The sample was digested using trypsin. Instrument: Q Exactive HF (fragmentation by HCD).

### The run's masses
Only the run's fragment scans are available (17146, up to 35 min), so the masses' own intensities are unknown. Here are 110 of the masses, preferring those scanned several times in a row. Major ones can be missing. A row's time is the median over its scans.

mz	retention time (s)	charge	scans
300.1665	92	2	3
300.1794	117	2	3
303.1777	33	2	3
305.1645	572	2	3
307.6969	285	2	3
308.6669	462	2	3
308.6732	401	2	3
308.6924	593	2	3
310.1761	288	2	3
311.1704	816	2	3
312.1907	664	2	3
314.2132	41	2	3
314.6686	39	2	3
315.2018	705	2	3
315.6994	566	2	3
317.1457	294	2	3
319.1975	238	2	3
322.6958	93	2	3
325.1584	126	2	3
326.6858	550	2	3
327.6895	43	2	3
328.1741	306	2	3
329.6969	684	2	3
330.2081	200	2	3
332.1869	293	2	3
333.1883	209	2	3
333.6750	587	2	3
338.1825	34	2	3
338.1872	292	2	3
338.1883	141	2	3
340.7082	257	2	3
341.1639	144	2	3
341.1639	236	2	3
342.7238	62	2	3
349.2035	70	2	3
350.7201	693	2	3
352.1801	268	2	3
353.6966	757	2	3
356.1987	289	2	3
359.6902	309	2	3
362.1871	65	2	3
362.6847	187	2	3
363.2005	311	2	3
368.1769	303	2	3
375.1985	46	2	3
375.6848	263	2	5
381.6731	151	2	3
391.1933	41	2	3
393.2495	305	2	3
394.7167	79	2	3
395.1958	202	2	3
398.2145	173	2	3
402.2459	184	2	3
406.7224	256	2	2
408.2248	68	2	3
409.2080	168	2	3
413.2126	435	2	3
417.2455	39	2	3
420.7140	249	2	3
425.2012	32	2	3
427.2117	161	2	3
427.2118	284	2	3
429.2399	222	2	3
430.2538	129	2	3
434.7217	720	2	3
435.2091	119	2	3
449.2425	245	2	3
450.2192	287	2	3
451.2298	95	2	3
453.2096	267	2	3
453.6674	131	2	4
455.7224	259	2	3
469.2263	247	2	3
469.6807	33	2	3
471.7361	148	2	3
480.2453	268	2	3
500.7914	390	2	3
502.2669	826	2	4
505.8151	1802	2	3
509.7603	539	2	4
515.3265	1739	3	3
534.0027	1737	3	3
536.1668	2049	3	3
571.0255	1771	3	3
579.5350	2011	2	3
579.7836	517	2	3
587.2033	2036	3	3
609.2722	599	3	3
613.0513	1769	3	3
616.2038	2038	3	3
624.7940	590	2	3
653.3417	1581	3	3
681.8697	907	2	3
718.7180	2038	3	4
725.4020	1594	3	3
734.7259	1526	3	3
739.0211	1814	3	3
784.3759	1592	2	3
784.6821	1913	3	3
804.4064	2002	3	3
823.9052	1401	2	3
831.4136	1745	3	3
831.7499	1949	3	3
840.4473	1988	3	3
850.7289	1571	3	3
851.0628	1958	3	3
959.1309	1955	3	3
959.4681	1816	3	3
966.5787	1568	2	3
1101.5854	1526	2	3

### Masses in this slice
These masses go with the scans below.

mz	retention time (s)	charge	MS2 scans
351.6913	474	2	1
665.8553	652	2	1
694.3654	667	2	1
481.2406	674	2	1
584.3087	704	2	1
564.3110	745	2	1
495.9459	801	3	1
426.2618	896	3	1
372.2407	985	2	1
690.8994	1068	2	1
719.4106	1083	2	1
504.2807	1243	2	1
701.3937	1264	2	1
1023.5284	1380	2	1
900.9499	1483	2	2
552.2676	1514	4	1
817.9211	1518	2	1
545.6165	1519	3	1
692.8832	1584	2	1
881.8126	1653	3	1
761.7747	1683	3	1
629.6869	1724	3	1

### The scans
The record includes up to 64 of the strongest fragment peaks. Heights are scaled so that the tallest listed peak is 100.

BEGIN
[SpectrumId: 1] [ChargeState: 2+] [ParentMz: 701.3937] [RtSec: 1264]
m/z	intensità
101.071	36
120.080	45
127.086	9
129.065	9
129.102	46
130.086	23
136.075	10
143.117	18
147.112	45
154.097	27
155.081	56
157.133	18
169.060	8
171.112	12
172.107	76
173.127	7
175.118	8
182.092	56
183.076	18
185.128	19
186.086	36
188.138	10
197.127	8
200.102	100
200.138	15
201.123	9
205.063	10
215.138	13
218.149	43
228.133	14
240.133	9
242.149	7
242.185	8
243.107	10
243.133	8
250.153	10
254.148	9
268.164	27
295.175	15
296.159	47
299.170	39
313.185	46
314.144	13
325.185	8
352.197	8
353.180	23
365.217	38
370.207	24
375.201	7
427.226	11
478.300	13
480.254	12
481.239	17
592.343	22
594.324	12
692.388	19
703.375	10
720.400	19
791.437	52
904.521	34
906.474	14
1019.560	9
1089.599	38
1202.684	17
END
Potential peptides:
#1 QAIGQLAQNLFAK - 0.99
Identified fragments: b(2) = 200.10; a(2) = 172.11; b(2)-H2O = 182.09; y(7) = 791.44; b(3)-NH3 = 296.16; b(3) = 313.19; y(1)-H2O = 129.10; imm F = 120.08; y(1) = 147.11; y(2) = 218.15; internal IGQ = 299.17; y(10) = 1089.60; y(3) = 365.22; internal GQ = 186.09; a(1) = 101.07; y(8) = 904.52; b(4) = 370.21; y(1)-NH3 = 130.09; b(4)-NH3 = 353.18; y(5) = 592.34; y(6) = 720.40; parent-H2O++ = 692.39; internal AI = 185.13; b(2)-NH3 = 183.08; internal IG-CO = 143.12; internal AI-CO = 157.13; y(11) = 1202.68; b(5)-NH3 = 481.24; y(2)-H2O = 200.14; b(3)-H2O = 295.18; b(9)-H2O = 906.47; internal NL = 228.13; internal AQN = 314.14; y(4) = 478.30; b(6)-NH3 = 594.32; internal IG = 171.11; b(5)-H2O = 480.25; internal LAQN = 427.23; y(6)-NH3 = 703.38; internal QN = 243.11; y(2)-NH3 = 201.12; b(10)-H2O = 1019.56; b(4)-H2O = 352.20; internal QL = 242.15; internal NLF = 375.20

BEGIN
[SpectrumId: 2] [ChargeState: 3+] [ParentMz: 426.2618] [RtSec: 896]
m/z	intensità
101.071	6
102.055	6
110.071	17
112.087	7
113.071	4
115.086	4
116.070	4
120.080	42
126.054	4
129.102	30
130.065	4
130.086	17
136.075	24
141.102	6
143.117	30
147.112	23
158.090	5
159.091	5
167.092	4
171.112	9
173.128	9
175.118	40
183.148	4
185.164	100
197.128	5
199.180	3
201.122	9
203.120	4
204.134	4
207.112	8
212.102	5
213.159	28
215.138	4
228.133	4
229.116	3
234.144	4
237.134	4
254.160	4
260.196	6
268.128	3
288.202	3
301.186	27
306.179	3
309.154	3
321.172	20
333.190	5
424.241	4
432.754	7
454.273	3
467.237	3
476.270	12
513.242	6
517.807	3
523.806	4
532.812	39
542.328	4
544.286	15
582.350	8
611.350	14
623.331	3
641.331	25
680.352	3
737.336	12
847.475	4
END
Potential peptides:
#1 LVISPRPPIER - 0.50
#2 LVISPRPPLER - 0.50
Identified fragments for the first candidate: a(2) = 185.16; y(1) = 175.12; y(9)++ = 532.81; b(2) = 213.16; y(5) = 611.35; y(8)++ = 476.27; y(10)++ = 582.35; imm R-NH3 = 112.09; y(7)++ = 432.75; imm E = 102.06; y(1)-NH3 = 158.09; y(7)-NH3 = 847.48; y(7)-NH3++ = 424.24; y(9)-H2O++ = 523.81; internal ISPR = 454.27; y(5)++ = 306.18

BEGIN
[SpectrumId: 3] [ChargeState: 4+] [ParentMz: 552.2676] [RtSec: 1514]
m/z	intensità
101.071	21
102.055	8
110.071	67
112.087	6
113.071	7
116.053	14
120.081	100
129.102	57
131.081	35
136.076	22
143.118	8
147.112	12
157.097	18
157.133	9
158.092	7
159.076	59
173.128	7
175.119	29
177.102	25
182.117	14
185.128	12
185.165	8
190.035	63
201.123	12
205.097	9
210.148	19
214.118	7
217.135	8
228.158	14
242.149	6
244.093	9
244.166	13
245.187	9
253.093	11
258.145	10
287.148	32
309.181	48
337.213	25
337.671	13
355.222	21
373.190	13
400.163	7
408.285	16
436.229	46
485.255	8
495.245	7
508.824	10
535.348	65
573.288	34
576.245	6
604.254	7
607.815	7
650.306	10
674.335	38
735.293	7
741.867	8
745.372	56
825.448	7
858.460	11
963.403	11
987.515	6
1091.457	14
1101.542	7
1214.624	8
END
Potential peptides:
#1 TGVGFFDHMLDQIATHGGFR - 0.99
Identified fragments: imm F = 120.08; imm H = 110.07; b(2) = 159.08; internal GV-CO = 129.10; y(7) = 745.37; y(4) = 436.23; y(6) = 674.34; a(2) = 131.08; y(5) = 573.29; y(5)++ = 287.15; y(1) = 175.12; internal GF-CO = 177.10; imm Q = 101.07; internal GV = 157.10; y(6)++ = 337.67; y(7)++ = 373.19; internal IA = 185.13; internal DH = 253.09; y(8) = 858.46; y(17)+++ = 650.31; b(3) = 258.15; internal DQ = 244.09; internal GF = 205.10; internal IA-CO = 157.13; y(13)++ = 741.87; y(11) = 1214.62; y(11)++ = 607.82; y(10) = 1101.54; y(1)-NH3 = 158.09; internal FDH = 400.16; internal GVG = 214.12; imm R-NH3 = 112.09; internal QI = 242.15

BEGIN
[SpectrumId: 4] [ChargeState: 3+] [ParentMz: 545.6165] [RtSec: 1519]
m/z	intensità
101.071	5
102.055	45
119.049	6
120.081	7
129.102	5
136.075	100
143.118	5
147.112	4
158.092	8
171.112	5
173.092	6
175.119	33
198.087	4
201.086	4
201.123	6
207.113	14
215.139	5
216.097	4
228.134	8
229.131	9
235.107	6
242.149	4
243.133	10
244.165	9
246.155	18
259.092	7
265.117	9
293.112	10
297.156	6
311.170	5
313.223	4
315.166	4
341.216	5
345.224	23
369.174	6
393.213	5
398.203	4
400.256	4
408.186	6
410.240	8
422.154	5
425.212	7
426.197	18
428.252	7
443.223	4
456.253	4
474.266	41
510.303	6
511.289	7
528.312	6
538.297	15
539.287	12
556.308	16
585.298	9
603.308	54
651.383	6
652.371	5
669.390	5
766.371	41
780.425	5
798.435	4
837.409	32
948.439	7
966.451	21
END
Potential peptides:
#1 QSLGGLIEAYEEVAR - 0.99
Identified fragments: imm Y = 136.08; y(5) = 603.31; imm E = 102.06; y(6) = 766.37; y(4) = 474.27; y(1) = 175.12; y(7) = 837.41; y(3) = 345.22; y(8) = 966.45; y(2) = 246.16; b(5)-NH3 = 426.20; b(6) = 556.31; b(6)-H2O = 538.30; internal AY-CO = 207.11; internal YE = 293.11; internal IE = 243.13; y(2)-NH3 = 229.13; y(5)-H2O = 585.30; internal YE-CO = 265.12; internal LGG = 228.13; y(1)-NH3 = 158.09; b(5)-H2O = 425.21; y(8)-H2O = 948.44; internal EE = 259.09; a(6) = 528.31; b(4)-NH3 = 369.17; internal EA-CO = 173.09; internal SL = 201.12; b(7)-H2O = 651.38; internal AY = 235.11; b(7) = 669.39; a(1) = 101.07; internal YEE = 422.15; internal IE-CO = 215.14; b(7)-NH3 = 652.37; internal LGGL = 341.22; b(8)-H2O = 780.43; internal LG = 171.11; internal LG-CO = 143.12; b(3)-H2O = 311.17; b(5) = 443.22; b(2)-H2O = 198.09; b(2) = 216.10; internal EA = 201.09; y(4)-H2O = 456.25; internal SLGG = 315.17; b(8) = 798.44

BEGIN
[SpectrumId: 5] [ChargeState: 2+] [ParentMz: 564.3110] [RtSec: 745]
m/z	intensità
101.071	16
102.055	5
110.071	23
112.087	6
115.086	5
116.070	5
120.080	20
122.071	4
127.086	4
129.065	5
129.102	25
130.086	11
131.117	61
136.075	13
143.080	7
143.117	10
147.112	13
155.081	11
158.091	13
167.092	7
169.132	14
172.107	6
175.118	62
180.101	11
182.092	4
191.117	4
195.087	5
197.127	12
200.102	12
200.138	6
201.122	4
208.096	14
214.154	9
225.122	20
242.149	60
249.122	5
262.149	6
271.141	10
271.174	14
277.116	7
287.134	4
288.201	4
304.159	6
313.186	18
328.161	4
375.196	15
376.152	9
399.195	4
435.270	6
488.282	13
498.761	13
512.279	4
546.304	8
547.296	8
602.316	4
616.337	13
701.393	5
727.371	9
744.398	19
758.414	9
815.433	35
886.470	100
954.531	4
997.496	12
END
Potential peptides:
#1 LQAAQQLAER - 0.99
Identified fragments: y(8) = 886.47; y(1) = 175.12; b(2) = 242.15; y(7) = 815.43; b(2)-NH3 = 225.12; y(6) = 744.40; b(3) = 313.19; imm Q = 101.07; y(3) = 375.20; y(5) = 616.34; y(9)-H2O++ = 498.76; y(1)-NH3 = 158.09; y(4) = 488.28; internal QA = 200.10; y(9)-NH3 = 997.50; internal QAA = 271.14; a(2) = 214.15; y(6)-NH3 = 727.37; internal AA = 143.08; imm R-NH3 = 112.09; y(2) = 304.16; internal QA-CO = 172.11; internal AA-CO = 115.09; imm E = 102.06; internal AQQ = 328.16; b(5) = 512.28; y(2)-NH3 = 287.13; internal QAAQ = 399.20

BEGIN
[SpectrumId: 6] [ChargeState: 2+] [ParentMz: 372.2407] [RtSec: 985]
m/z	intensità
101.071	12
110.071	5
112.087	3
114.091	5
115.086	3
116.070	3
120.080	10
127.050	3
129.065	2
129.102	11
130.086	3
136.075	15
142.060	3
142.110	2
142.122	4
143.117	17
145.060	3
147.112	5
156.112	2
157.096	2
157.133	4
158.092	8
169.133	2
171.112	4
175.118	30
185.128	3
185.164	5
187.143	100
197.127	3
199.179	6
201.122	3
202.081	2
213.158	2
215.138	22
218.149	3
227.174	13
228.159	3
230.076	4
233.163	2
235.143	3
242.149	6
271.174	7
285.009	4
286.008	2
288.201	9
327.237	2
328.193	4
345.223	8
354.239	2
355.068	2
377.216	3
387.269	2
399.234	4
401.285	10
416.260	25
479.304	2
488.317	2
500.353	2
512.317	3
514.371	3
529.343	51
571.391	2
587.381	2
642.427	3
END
Potential peptides:
#1 TLLAGLR - 0.95
Identified fragments: a(2) = 187.14; y(5) = 529.34; y(1) = 175.12; y(4) = 416.26; b(2) = 215.14; internal GL-CO = 143.12; internal LL = 227.17; internal AG-CO = 101.07; y(2) = 288.20; y(3) = 345.22; y(1)-NH3 = 158.09; y(2)-NH3 = 271.17; internal LAG = 242.15; internal LL-CO = 199.18; y(3)-NH3 = 328.19; internal LA-CO = 157.13; y(4)-NH3 = 399.23; internal GL = 171.11; y(5)-NH3 = 512.32; b(2)-H2O = 197.13; y(6) = 642.43; internal LA = 185.13; imm R-NH3 = 112.09; internal AG = 129.07

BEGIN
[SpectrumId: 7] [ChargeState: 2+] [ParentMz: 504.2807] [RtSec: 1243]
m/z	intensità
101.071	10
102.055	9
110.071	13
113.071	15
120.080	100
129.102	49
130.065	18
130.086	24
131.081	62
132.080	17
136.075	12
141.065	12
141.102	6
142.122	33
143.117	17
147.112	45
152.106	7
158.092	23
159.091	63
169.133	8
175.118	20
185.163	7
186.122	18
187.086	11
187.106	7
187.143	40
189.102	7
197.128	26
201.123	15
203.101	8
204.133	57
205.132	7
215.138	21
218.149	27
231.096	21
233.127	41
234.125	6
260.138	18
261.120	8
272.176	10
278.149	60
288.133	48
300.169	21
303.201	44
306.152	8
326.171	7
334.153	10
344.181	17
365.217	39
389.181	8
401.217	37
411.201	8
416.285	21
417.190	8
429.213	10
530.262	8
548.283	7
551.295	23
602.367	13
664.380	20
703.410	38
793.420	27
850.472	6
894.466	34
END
Potential peptides:
#1 ITELWFAK - 0.99
Identified fragments: imm F = 120.08; imm W = 159.09; y(1)-H2O = 129.10; y(1) = 147.11; a(2) = 187.14; y(3) = 365.22; y(7) = 894.47; y(2) = 218.15; y(6) = 793.42; b(2)-H2O = 197.13; y(1)-NH3 = 130.09; y(4) = 551.30; b(2) = 215.14; y(5) = 664.38; b(3) = 344.18; y(2)-NH3 = 201.12; internal ELW = 429.21; imm E = 102.06; internal TELW = 530.26; internal ELW-H2O = 411.20; b(3)-H2O = 326.17

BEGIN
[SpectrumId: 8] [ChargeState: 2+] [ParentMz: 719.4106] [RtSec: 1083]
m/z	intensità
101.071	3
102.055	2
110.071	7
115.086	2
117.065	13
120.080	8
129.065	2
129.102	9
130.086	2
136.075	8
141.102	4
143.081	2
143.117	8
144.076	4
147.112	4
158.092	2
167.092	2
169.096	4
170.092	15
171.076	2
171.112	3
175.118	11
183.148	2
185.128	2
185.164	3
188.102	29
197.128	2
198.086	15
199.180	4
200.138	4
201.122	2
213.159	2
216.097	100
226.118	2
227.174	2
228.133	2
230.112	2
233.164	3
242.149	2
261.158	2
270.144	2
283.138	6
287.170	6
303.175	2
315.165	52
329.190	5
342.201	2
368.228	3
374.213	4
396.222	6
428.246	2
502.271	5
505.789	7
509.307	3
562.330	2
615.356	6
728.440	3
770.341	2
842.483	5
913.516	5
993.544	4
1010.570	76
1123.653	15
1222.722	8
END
Potential peptides:
#1 [+57.0215]-SAVLPANLIQAQR - 0.70
Identified fragments: b(2) = 216.10; y(9) = 1010.57; b(3) = 315.17; a(2) = 188.10; y(10) = 1123.65; b(2)-H2O = 198.09; a(1) = 117.07; y(1) = 175.12; internal AV-CO = 143.12; y(11) = 1222.72; y(9)++ = 505.79; a(3) = 287.17; internal PAN = 283.14; internal LPAN = 396.22; y(5) = 615.36; y(4) = 502.27; y(8) = 913.52; y(7) = 842.48; internal PA = 169.10; internal PA-CO = 141.10; internal LI-CO = 199.18; internal NL-CO = 200.14; y(3) = 374.21; y(9)-NH3 = 993.54; imm Q = 101.07; internal VL-CO = 185.16; y(6) = 728.44; internal PANLI = 509.31; internal AV = 171.11; b(4) = 428.25; internal NL = 228.13; internal LI = 227.17; y(1)-NH3 = 158.09; internal IQ = 242.15; internal VL = 213.16; y(2) = 303.18; y(10)++ = 562.33

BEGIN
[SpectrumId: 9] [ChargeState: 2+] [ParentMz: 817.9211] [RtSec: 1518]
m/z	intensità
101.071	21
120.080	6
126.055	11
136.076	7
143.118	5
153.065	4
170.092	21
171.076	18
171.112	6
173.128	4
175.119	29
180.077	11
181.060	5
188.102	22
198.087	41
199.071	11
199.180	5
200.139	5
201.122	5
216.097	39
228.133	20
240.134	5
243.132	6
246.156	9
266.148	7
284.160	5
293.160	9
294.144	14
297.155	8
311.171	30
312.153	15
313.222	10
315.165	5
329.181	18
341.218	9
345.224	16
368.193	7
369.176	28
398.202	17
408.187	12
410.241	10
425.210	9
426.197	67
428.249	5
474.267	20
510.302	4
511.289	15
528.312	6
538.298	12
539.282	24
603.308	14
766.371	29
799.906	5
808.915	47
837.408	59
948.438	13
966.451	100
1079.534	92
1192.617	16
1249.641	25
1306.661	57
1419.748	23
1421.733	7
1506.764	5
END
The same neutral mass as scan 4, in a different charge state and at about the same time. The peaks in common include scan 4's y(1), y(2), y(3), y(4), y(5), y(6), y(7) and y(8).
Potential peptides:
#1 QSLGGLIEAYEEVAR - 0.99
Identified fragments: y(8) = 966.45; y(9) = 1079.53; b(5)-NH3 = 426.20; y(7) = 837.41; y(12) = 1306.66; parent-H2O++ = 808.92; b(2)-H2O = 198.09; b(2) = 216.10; b(3)-H2O = 311.17; y(6) = 766.37; y(1) = 175.12; b(4)-NH3 = 369.18; y(11) = 1249.64; b(6)-NH3 = 539.28; y(13) = 1419.75; a(2) = 188.10; a(1) = 101.07; internal LGG = 228.13; y(4) = 474.27; b(3) = 329.18; y(10) = 1192.62; y(3) = 345.22; b(3)-NH3 = 312.15; y(5) = 603.31; y(8)-H2O = 948.44; b(6)-H2O = 538.30; b(2)-NH3 = 199.07; y(2) = 246.16; internal LGGL = 341.22; b(5)-H2O = 425.21; imm Y = 136.08; b(4)-H2O = 368.19; internal IE = 243.13; internal LG = 171.11; internal SL = 201.12; internal SLGG = 315.17; internal LG-CO = 143.12; y(14) = 1506.76; internal SL-CO = 173.13

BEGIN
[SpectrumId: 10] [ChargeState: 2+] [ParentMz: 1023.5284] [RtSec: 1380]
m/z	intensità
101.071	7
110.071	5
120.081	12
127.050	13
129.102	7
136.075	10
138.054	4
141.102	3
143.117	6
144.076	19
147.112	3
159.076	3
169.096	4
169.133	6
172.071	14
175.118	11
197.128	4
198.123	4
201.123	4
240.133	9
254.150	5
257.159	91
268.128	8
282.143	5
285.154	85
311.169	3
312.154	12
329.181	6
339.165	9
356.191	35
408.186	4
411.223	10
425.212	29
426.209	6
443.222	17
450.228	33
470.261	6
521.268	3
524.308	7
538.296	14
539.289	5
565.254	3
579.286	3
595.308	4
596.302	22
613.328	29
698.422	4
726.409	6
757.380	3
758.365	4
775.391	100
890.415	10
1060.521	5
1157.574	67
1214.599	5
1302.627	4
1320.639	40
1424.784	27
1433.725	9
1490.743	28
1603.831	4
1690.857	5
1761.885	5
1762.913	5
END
Potential peptides: no confident match

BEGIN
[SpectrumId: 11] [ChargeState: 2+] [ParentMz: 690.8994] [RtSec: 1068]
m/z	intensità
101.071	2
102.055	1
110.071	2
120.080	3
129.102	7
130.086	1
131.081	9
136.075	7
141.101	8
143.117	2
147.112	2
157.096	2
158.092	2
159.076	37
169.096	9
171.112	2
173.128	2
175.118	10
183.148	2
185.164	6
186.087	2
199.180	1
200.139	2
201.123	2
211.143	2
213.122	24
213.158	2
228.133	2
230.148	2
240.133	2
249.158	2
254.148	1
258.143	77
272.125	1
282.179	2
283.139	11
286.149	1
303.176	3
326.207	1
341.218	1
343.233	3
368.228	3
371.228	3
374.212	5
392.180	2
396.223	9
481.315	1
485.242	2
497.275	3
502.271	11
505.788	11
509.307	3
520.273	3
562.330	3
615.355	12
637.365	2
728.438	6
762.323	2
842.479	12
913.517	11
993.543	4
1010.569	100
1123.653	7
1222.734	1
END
Potential peptides:
#1 SAVLPANLIQAQR - 0.99
Identified fragments: y(9) = 1010.57; b(3) = 258.14; b(2) = 159.08; y(5) = 615.36; y(7) = 842.48; y(9)++ = 505.79; internal PAN = 283.14; y(8) = 913.52; y(4) = 502.27; y(1) = 175.12; internal LPAN = 396.22; internal PA = 169.10; a(2) = 131.08; internal PA-CO = 141.10; y(10) = 1123.65; y(6) = 728.44; internal VL-CO = 185.16; y(3) = 374.21; y(9)-NH3 = 993.54; b(4) = 371.23; internal PANLI = 509.31; y(10)++ = 562.33; y(9)-NH3++ = 497.28; a(4) = 343.23; y(2) = 303.18; internal AV-CO = 143.12; internal NL = 228.13; internal VL = 213.16; a(3) = 230.15; internal LP = 211.14; internal LP-CO = 183.15; internal NL-CO = 200.14; internal AN = 186.09; y(4)-NH3 = 485.24; internal AV = 171.11; imm Q = 101.07; b(3)-H2O = 240.13; internal LPA = 282.18; y(1)-NH3 = 158.09; internal PANLIQ = 637.37; internal NLI = 341.22; y(2)-NH3 = 286.15

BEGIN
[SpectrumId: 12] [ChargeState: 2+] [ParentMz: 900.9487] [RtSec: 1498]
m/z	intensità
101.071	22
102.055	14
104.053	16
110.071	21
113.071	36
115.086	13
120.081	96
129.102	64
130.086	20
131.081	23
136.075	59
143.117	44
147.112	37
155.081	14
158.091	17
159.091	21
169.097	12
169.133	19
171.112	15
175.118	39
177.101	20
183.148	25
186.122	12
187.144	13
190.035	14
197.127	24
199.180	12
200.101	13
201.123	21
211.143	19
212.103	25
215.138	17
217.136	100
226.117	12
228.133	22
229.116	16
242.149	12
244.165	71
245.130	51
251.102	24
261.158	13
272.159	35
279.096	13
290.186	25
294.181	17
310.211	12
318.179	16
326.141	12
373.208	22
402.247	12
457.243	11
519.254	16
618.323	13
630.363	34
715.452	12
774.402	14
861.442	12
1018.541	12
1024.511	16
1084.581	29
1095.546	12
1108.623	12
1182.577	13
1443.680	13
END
Potential peptides:
#1 MIIGGFSAYSGVVDWAK - 0.99
Identified fragments: a(2) = 217.14; imm F = 120.08; y(1)-H2O = 129.10; imm Y = 136.08; b(2) = 245.13; y(1) = 147.11; internal IGG = 228.13; imm W = 159.09; y(2)-NH3 = 201.12; y(1)-NH3 = 130.09; y(4) = 519.25; y(9) = 1024.51; imm M = 104.05; y(7) = 774.40; y(11) = 1182.58; y(14) = 1443.68; y(5) = 618.32; y(10) = 1095.55; y(8) = 861.44

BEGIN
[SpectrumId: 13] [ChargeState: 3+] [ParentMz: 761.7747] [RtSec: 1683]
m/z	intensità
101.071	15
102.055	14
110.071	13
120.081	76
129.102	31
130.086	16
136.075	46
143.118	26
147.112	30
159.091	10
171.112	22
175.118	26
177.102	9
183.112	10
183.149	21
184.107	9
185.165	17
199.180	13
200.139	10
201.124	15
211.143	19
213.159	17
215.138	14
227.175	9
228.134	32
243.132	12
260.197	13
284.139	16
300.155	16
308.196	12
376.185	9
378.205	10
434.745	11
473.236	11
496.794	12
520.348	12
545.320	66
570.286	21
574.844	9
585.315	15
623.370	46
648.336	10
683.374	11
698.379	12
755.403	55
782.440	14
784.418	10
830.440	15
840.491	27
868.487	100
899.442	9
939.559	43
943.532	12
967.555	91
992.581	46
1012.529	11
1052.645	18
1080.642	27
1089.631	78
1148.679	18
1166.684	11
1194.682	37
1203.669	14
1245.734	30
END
Potential peptides:
#1 RLGIEEGLVLNPPLFDLFLK - 0.99
Identified fragments: b(8) = 868.49; b(9) = 967.56; y(9) = 1089.63; imm F = 120.08; y(9)++ = 545.32; b(7) = 755.40; y(8) = 992.58; a(9) = 939.56; b(11) = 1194.68; internal LN = 228.13; y(1)-H2O = 129.10; y(1) = 147.11; b(10) = 1080.64; a(8) = 840.49; internal LG-CO = 143.12; internal LG = 171.11; internal PL-CO = 183.15; internal PL = 211.14; a(10) = 1052.65; internal LV = 213.16; internal LV-CO = 185.17; internal GIE = 300.16; y(1)-NH3 = 130.09; imm E = 102.06; y(6) = 782.44; internal IE-CO = 215.14; y(10) = 1203.67; y(2) = 260.20; b(6) = 698.38; y(8)++ = 496.79; y(4) = 520.35; internal PPL = 308.20; internal IE = 243.13; internal PPLFDL = 683.37; b(8)++ = 434.75; a(11) = 1166.68; internal PLFD = 473.24; b(7)++ = 378.21; internal LN-CO = 200.14; internal LFD = 376.19

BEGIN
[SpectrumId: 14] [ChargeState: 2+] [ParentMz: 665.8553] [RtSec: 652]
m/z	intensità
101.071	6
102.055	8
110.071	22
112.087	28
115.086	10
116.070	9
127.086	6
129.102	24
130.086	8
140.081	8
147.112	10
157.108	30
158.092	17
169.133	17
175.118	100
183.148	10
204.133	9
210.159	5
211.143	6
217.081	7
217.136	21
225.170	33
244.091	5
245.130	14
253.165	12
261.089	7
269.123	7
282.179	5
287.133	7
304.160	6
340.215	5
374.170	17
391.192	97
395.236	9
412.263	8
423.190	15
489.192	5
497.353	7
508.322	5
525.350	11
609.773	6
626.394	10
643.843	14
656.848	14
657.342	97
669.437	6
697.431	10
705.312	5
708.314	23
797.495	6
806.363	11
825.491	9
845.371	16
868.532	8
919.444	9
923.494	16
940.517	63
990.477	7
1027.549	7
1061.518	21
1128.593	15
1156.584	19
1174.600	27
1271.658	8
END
Potential peptides:
#1 RLAAITAQDSER - 0.99
Identified fragments: y(1) = 175.12; y(3) = 391.19; parent-NH3++ = 657.34; b(9) = 940.52; y(1)-H2O = 157.11; imm R-NH3 = 112.09; y(11) = 1174.60; y(10) = 1061.52; b(11) = 1156.58; y(1)-NH3 = 158.09; b(9)-NH3 = 923.49; a(11) = 1128.59; parent-H2O++ = 656.85; b(2)-NH3 = 253.17; b(5) = 525.35; y(7) = 806.36; b(6) = 626.39; b(7) = 697.43; b(8) = 825.49; b(4)-NH3 = 395.24; y(8) = 919.44; imm E = 102.06; b(4) = 412.26; a(5) = 497.35; y(2)-NH3 = 287.13; internal SE = 217.08; y(9) = 990.48; b(10) = 1027.55; a(7) = 669.44; y(2) = 304.16; a(8) = 797.50; imm Q = 101.07; y(6) = 705.31; b(5)-NH3 = 508.32; internal QD = 244.09; y(4)-NH3 = 489.19; b(7)-H2O++ = 340.22

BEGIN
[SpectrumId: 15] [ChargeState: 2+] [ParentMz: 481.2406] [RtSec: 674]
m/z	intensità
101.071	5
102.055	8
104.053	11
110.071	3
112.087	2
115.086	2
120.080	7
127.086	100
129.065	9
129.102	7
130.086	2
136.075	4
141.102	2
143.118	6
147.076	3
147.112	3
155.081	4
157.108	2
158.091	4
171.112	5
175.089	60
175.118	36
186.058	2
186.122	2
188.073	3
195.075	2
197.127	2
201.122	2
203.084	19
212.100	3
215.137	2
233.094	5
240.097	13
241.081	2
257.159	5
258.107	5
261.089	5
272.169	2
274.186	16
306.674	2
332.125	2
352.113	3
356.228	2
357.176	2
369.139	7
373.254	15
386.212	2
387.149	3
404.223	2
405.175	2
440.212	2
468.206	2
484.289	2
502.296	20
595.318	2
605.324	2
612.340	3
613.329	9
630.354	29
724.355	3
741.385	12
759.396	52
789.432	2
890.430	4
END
Potential peptides:
#1 AMEQEVVR - 0.99
Identified fragments: a(2) = 175.09; y(6) = 759.40; y(1) = 175.12; y(5) = 630.35; y(4) = 502.30; b(2) = 203.08; y(2) = 274.19; y(3) = 373.25; internal EQ-H2O = 240.10; y(6)-H2O = 741.39; imm M = 104.05; y(5)-NH3 = 613.33; imm E = 102.06; internal EQE-H2O = 369.14; internal EQ = 258.11; y(2)-NH3 = 257.16; internal ME = 261.09; internal ME-CO = 233.09; imm Q = 101.07; y(1)-NH3 = 158.09; y(7) = 890.43; internal EQE = 387.15; y(5)-H2O = 612.34; imm R-NH3 = 112.09; y(5)-H2O++ = 306.67; y(3)-NH3 = 356.23; y(4)-H2O = 484.29; internal QEV = 357.18; b(3) = 332.13; y(1)-H2O = 157.11

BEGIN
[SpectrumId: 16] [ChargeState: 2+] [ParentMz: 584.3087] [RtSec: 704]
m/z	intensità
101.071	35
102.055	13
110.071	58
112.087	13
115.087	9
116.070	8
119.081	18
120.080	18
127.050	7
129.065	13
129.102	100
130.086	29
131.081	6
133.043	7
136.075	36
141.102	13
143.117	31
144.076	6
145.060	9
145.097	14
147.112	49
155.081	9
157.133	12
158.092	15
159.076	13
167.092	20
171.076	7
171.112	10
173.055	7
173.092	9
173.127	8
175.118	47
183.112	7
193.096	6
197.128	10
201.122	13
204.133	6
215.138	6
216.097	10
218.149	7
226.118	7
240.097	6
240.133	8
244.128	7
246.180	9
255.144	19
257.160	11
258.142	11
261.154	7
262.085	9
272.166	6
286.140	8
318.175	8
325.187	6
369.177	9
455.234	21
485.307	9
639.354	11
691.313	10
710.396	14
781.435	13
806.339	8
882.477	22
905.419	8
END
Potential peptides:
#1 DGITAAAIHGNK - 0.99
Identified fragments: y(1)-H2O = 129.10; imm H = 110.07; y(1) = 147.11; y(1)-NH3 = 130.09; y(9) = 882.48; y(4) = 455.23; y(7) = 710.40; y(8) = 781.44; a(3) = 258.14; y(6) = 639.35; b(4)-H2O = 369.18; a(2) = 145.06; b(3) = 286.14; y(3) = 318.18; y(2)-NH3 = 244.13; y(2) = 261.15; b(2) = 173.06

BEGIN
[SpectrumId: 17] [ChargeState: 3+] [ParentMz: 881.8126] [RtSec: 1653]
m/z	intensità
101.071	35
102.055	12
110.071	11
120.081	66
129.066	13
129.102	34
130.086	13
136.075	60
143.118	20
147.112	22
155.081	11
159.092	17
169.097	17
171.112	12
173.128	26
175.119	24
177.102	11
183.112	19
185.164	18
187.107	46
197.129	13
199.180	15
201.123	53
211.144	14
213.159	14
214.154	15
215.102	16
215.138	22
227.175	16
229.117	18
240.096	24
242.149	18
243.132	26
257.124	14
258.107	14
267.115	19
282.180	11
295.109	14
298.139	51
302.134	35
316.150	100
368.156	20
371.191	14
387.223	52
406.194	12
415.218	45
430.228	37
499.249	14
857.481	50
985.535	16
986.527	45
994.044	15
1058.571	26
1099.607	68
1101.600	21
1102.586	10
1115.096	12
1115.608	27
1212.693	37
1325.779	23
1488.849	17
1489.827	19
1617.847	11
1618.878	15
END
Potential peptides:
#1 LSDVIEQQLEYLILEGTLRPGEK - 0.99
Identified fragments: b(3) = 316.15; y(10) = 1099.61; imm Y = 136.08; b(2) = 201.12; a(4) = 387.22; b(3)-H2O = 298.14; y(8) = 857.48; internal DV-CO = 187.11; b(4) = 415.22; y(9) = 986.53; y(11) = 1212.69; y(4) = 430.23; internal SDV = 302.13; imm Q = 101.07; y(1)-H2O = 129.10; internal IE = 243.13; a(2) = 173.13; y(18)++ = 1058.57; internal EQ-H2O = 240.10; y(12) = 1325.78; y(1) = 147.11; internal TL = 215.14; b(2)-H2O = 183.11; internal VI-CO = 185.16; internal QL = 242.15; y(13) = 1488.85; internal DV = 215.10; internal LI = 227.18; y(17)-NH3++ = 985.54; internal LI-CO = 199.18; y(17)++ = 994.04; internal QL-CO = 214.15; internal QQ = 257.12; internal IEQQ = 499.25; internal VI = 213.16; internal EQ = 258.11; internal IEQ = 371.19; y(1)-NH3 = 130.09; internal TL-H2O = 197.13; internal LEY = 406.19; imm E = 102.06; internal PG = 155.08

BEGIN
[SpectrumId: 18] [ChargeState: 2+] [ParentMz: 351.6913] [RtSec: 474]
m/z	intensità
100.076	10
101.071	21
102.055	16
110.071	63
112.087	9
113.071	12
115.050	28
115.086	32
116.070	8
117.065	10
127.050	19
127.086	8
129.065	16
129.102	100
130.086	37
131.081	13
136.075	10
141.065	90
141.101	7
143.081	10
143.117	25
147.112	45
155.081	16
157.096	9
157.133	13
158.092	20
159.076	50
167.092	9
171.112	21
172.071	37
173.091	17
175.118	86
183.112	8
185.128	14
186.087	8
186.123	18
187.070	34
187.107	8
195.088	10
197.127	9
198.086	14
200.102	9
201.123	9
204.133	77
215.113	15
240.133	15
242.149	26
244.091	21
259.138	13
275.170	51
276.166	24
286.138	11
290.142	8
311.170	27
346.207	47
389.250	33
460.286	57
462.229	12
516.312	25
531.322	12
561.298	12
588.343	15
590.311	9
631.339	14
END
Potential peptides:
#1 ADGLAAGK - 0.99
Identified fragments: y(1)-H2O = 129.10; y(2) = 204.13; y(3) = 275.17; a(2) = 159.08; y(4) = 346.21; y(1) = 147.11; y(1)-NH3 = 130.09; b(2) = 187.07; internal GLA = 242.15; y(6) = 516.31; b(3) = 244.09; y(2)-H2O = 186.12; y(7) = 631.34; internal DGL = 286.14; internal AAG = 200.10; y(2)-NH3 = 187.11

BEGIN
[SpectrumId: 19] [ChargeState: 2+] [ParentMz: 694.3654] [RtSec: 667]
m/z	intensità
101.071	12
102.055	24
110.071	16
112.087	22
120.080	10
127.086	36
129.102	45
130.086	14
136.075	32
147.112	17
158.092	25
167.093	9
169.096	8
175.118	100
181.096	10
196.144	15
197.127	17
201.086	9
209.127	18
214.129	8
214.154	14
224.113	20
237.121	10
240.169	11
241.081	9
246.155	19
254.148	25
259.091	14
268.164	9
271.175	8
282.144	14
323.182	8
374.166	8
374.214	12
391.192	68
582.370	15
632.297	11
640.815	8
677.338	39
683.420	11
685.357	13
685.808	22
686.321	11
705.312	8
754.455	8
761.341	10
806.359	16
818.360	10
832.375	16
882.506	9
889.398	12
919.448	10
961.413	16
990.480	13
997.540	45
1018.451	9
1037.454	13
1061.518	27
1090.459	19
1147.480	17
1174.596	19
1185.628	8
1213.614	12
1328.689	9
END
Relative to scan 14, this peptide measures about 57.02 Da heavier. Shared peaks include scan 14's y(1), y(3), y(6), y(7), y(8), y(9), y(10) and y(11). Moved by the same mass: scan 14's b(5) to 582.37, b(6) to 683.42, b(7) to 754.46, b(8) to 882.51, b(9) to 997.54.
Potential peptides:
#1 [+57.0215]-RLAAITAQDSER - 0.85
Identified fragments: y(1) = 175.12; y(3) = 391.19; b(9) = 997.54; y(10) = 1061.52; y(1)-NH3 = 158.09; imm E = 102.06; imm R-NH3 = 112.09; y(11) = 1174.60; y(7) = 806.36; b(5) = 582.37; parent-H2O++ = 685.36; y(9) = 990.48; imm Q = 101.07; b(11) = 1213.61; b(6) = 683.42; y(8) = 919.45; b(8) = 882.51; y(6) = 705.31; b(7) = 754.46; b(1) = 214.13; y(3)-NH3 = 374.17

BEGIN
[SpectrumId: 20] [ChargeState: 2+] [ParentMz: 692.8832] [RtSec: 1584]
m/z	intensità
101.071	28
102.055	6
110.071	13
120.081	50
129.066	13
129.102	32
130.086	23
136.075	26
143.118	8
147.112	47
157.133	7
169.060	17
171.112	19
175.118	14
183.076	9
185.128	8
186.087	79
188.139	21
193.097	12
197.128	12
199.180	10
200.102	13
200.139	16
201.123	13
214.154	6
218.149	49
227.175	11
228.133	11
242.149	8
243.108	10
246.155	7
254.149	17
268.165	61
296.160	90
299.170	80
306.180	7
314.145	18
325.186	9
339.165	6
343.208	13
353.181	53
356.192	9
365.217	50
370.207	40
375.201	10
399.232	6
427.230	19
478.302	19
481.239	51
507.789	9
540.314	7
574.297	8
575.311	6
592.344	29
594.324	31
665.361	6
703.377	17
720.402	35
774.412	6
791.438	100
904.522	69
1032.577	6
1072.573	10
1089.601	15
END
Relative to scan 1, the neutral mass is about 17.02 Da lighter. Shared peaks include that scan's y(2), y(3), y(4), y(5), y(6), y(7), y(8) and y(10). Moved by the same mass: that scan's b(2) to 183.08, b(3) to 296.16, b(4) to 353.18.
Potential peptides:
#1 [-17.0265]-QAIGQLAQNLFAK - 0.99
Identified fragments: y(7) = 791.44; b(3) = 296.16; internal IGQ = 299.17; internal GQ = 186.09; y(8) = 904.52; a(3) = 268.17; b(4) = 353.18; b(5) = 481.24; imm F = 120.08; y(3) = 365.22; y(2) = 218.15; y(1) = 147.11; internal AIGQ = 370.21; y(6) = 720.40; y(1)-H2O = 129.10; b(6) = 594.32; y(5) = 592.34; imm Q = 101.07; y(1)-NH3 = 130.09; internal IG = 171.11; internal LAQN = 427.23; y(4) = 478.30; internal AQN = 314.15; y(6)-NH3 = 703.38; y(2)-H2O = 200.14; y(10) = 1089.60; internal AQ = 200.10; y(2)-NH3 = 201.12; internal NL = 228.13; y(10)-NH3 = 1072.57; internal QN = 243.11; internal NLF = 375.20; a(4) = 325.19; b(2) = 183.08; internal QNL = 356.19; internal IG-CO = 143.12; internal AI = 185.13; internal QL = 242.15; internal AI-CO = 157.13; y(7)-NH3 = 774.41; internal QL-CO = 214.15; y(9) = 1032.58; b(7) = 665.36

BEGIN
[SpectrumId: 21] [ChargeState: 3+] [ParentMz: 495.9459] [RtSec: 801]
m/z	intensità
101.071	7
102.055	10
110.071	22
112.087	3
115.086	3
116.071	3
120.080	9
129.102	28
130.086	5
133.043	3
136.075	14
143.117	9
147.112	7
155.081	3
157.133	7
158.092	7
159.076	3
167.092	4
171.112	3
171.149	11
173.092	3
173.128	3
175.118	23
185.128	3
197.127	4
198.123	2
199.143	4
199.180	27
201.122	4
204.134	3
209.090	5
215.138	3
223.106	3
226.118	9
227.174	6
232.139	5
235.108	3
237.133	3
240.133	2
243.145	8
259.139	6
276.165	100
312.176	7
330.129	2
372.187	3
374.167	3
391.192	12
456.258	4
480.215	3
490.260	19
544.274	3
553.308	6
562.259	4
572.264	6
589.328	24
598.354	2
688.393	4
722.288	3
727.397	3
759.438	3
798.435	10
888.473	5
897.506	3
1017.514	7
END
Potential peptides:
#1 LINKEEAVVVDTR - 0.99
Identified fragments: y(2) = 276.17; a(2) = 199.18; y(5) = 589.33; y(1) = 175.12; y(4) = 490.26; y(3) = 391.19; internal VV-CO = 171.15; imm E = 102.06; b(7) = 798.44; internal AV-CO = 143.12; internal NK = 243.15; y(1)-NH3 = 158.09; y(9) = 1017.51; b(2) = 227.17; y(2)-NH3 = 259.14; y(8) = 888.47; internal VV = 199.14; y(6) = 688.39; b(8) = 897.51; imm R-NH3 = 112.09; y(7) = 759.44; y(3)-NH3 = 374.17; b(6) = 727.40; internal NKE = 372.19; internal AV = 171.11; b(5) = 598.35; internal EEA = 330.13

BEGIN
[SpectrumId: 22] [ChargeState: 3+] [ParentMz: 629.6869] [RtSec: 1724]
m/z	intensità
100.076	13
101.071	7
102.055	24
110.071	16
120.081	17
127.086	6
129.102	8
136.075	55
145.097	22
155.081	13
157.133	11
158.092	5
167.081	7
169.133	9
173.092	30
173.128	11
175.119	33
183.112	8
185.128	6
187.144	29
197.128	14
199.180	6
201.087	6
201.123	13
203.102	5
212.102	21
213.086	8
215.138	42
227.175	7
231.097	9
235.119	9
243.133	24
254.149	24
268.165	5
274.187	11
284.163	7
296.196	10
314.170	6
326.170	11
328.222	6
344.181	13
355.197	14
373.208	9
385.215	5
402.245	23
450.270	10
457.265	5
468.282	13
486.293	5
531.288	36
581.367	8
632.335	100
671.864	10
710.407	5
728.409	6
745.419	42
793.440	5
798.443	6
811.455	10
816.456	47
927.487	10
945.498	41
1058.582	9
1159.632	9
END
Potential peptides:
#1 ATVTLLETLEALTEQVR - 0.99
Identified fragments: y(5) = 632.34; y(7) = 816.46; internal TL = 215.14; y(6) = 745.42; y(8) = 945.50; y(4) = 531.29; y(1) = 175.12; b(2) = 173.09; internal TL-CO = 187.14; imm E = 102.06; internal LE = 243.13; b(3)-H2O = 254.15; y(3) = 402.25; a(2) = 145.10; b(4)-H2O = 355.20; internal TL-H2O = 197.13; b(5)-H2O = 468.28; internal LET = 344.18; internal TV = 201.12; b(2)-H2O = 155.08; internal LET-H2O = 326.17; internal AL-CO = 157.13; internal TV-CO = 173.13; y(2) = 274.19; b(8)-H2O = 811.46; y(8)-H2O = 927.49; y(10) = 1159.63; internal ET = 231.10; y(9) = 1058.58; b(4) = 373.21; b(6)-H2O = 581.37; internal ET-H2O = 213.09; internal TV-H2O = 183.11; imm Q = 101.07; internal LL = 227.18; internal AL = 185.13; internal LL-CO = 199.18; internal EA = 201.09; internal TLL = 328.22; internal LEA = 314.17; y(7)-H2O = 798.44; internal TLLE = 457.27; b(5) = 486.29; internal ET-CO = 203.10; y(1)-NH3 = 158.09; b(7)-H2O = 710.41; y(3)-NH3 = 385.22

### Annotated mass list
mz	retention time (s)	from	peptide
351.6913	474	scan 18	ADGLAAGK
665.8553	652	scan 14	RLAAITAQDSER
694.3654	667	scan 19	[+57.0215]-RLAAITAQDSER
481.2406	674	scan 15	AMEQEVVR
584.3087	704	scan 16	DGITAAAIHGNK
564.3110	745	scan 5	LQAAQQLAER
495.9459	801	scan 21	LINKEEAVVVDTR
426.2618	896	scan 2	LVISPRPPIER (I or L uncertain)
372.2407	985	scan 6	TLLAGLR
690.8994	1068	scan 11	SAVLPANLIQAQR
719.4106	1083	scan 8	[+57.0215]-SAVLPANLIQAQR (uncertain)
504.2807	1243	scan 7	ITELWFAK
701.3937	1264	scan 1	QAIGQLAQNLFAK
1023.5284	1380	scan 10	no label
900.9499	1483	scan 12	MIIGGFSAYSGVVDWAK
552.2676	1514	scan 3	TGVGFFDHMLDQIATHGGFR
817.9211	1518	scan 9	QSLGGLIEAYEEVAR
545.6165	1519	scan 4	QSLGGLIEAYEEVAR
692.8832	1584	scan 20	[-17.0265]-QAIGQLAQNLFAK
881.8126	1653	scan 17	LSDVIEQQLEYLILEGTLRPGEK
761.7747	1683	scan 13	RLGIEEGLVLNPPLFDLFLK
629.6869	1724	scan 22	ATVTLLETLEALTEQVR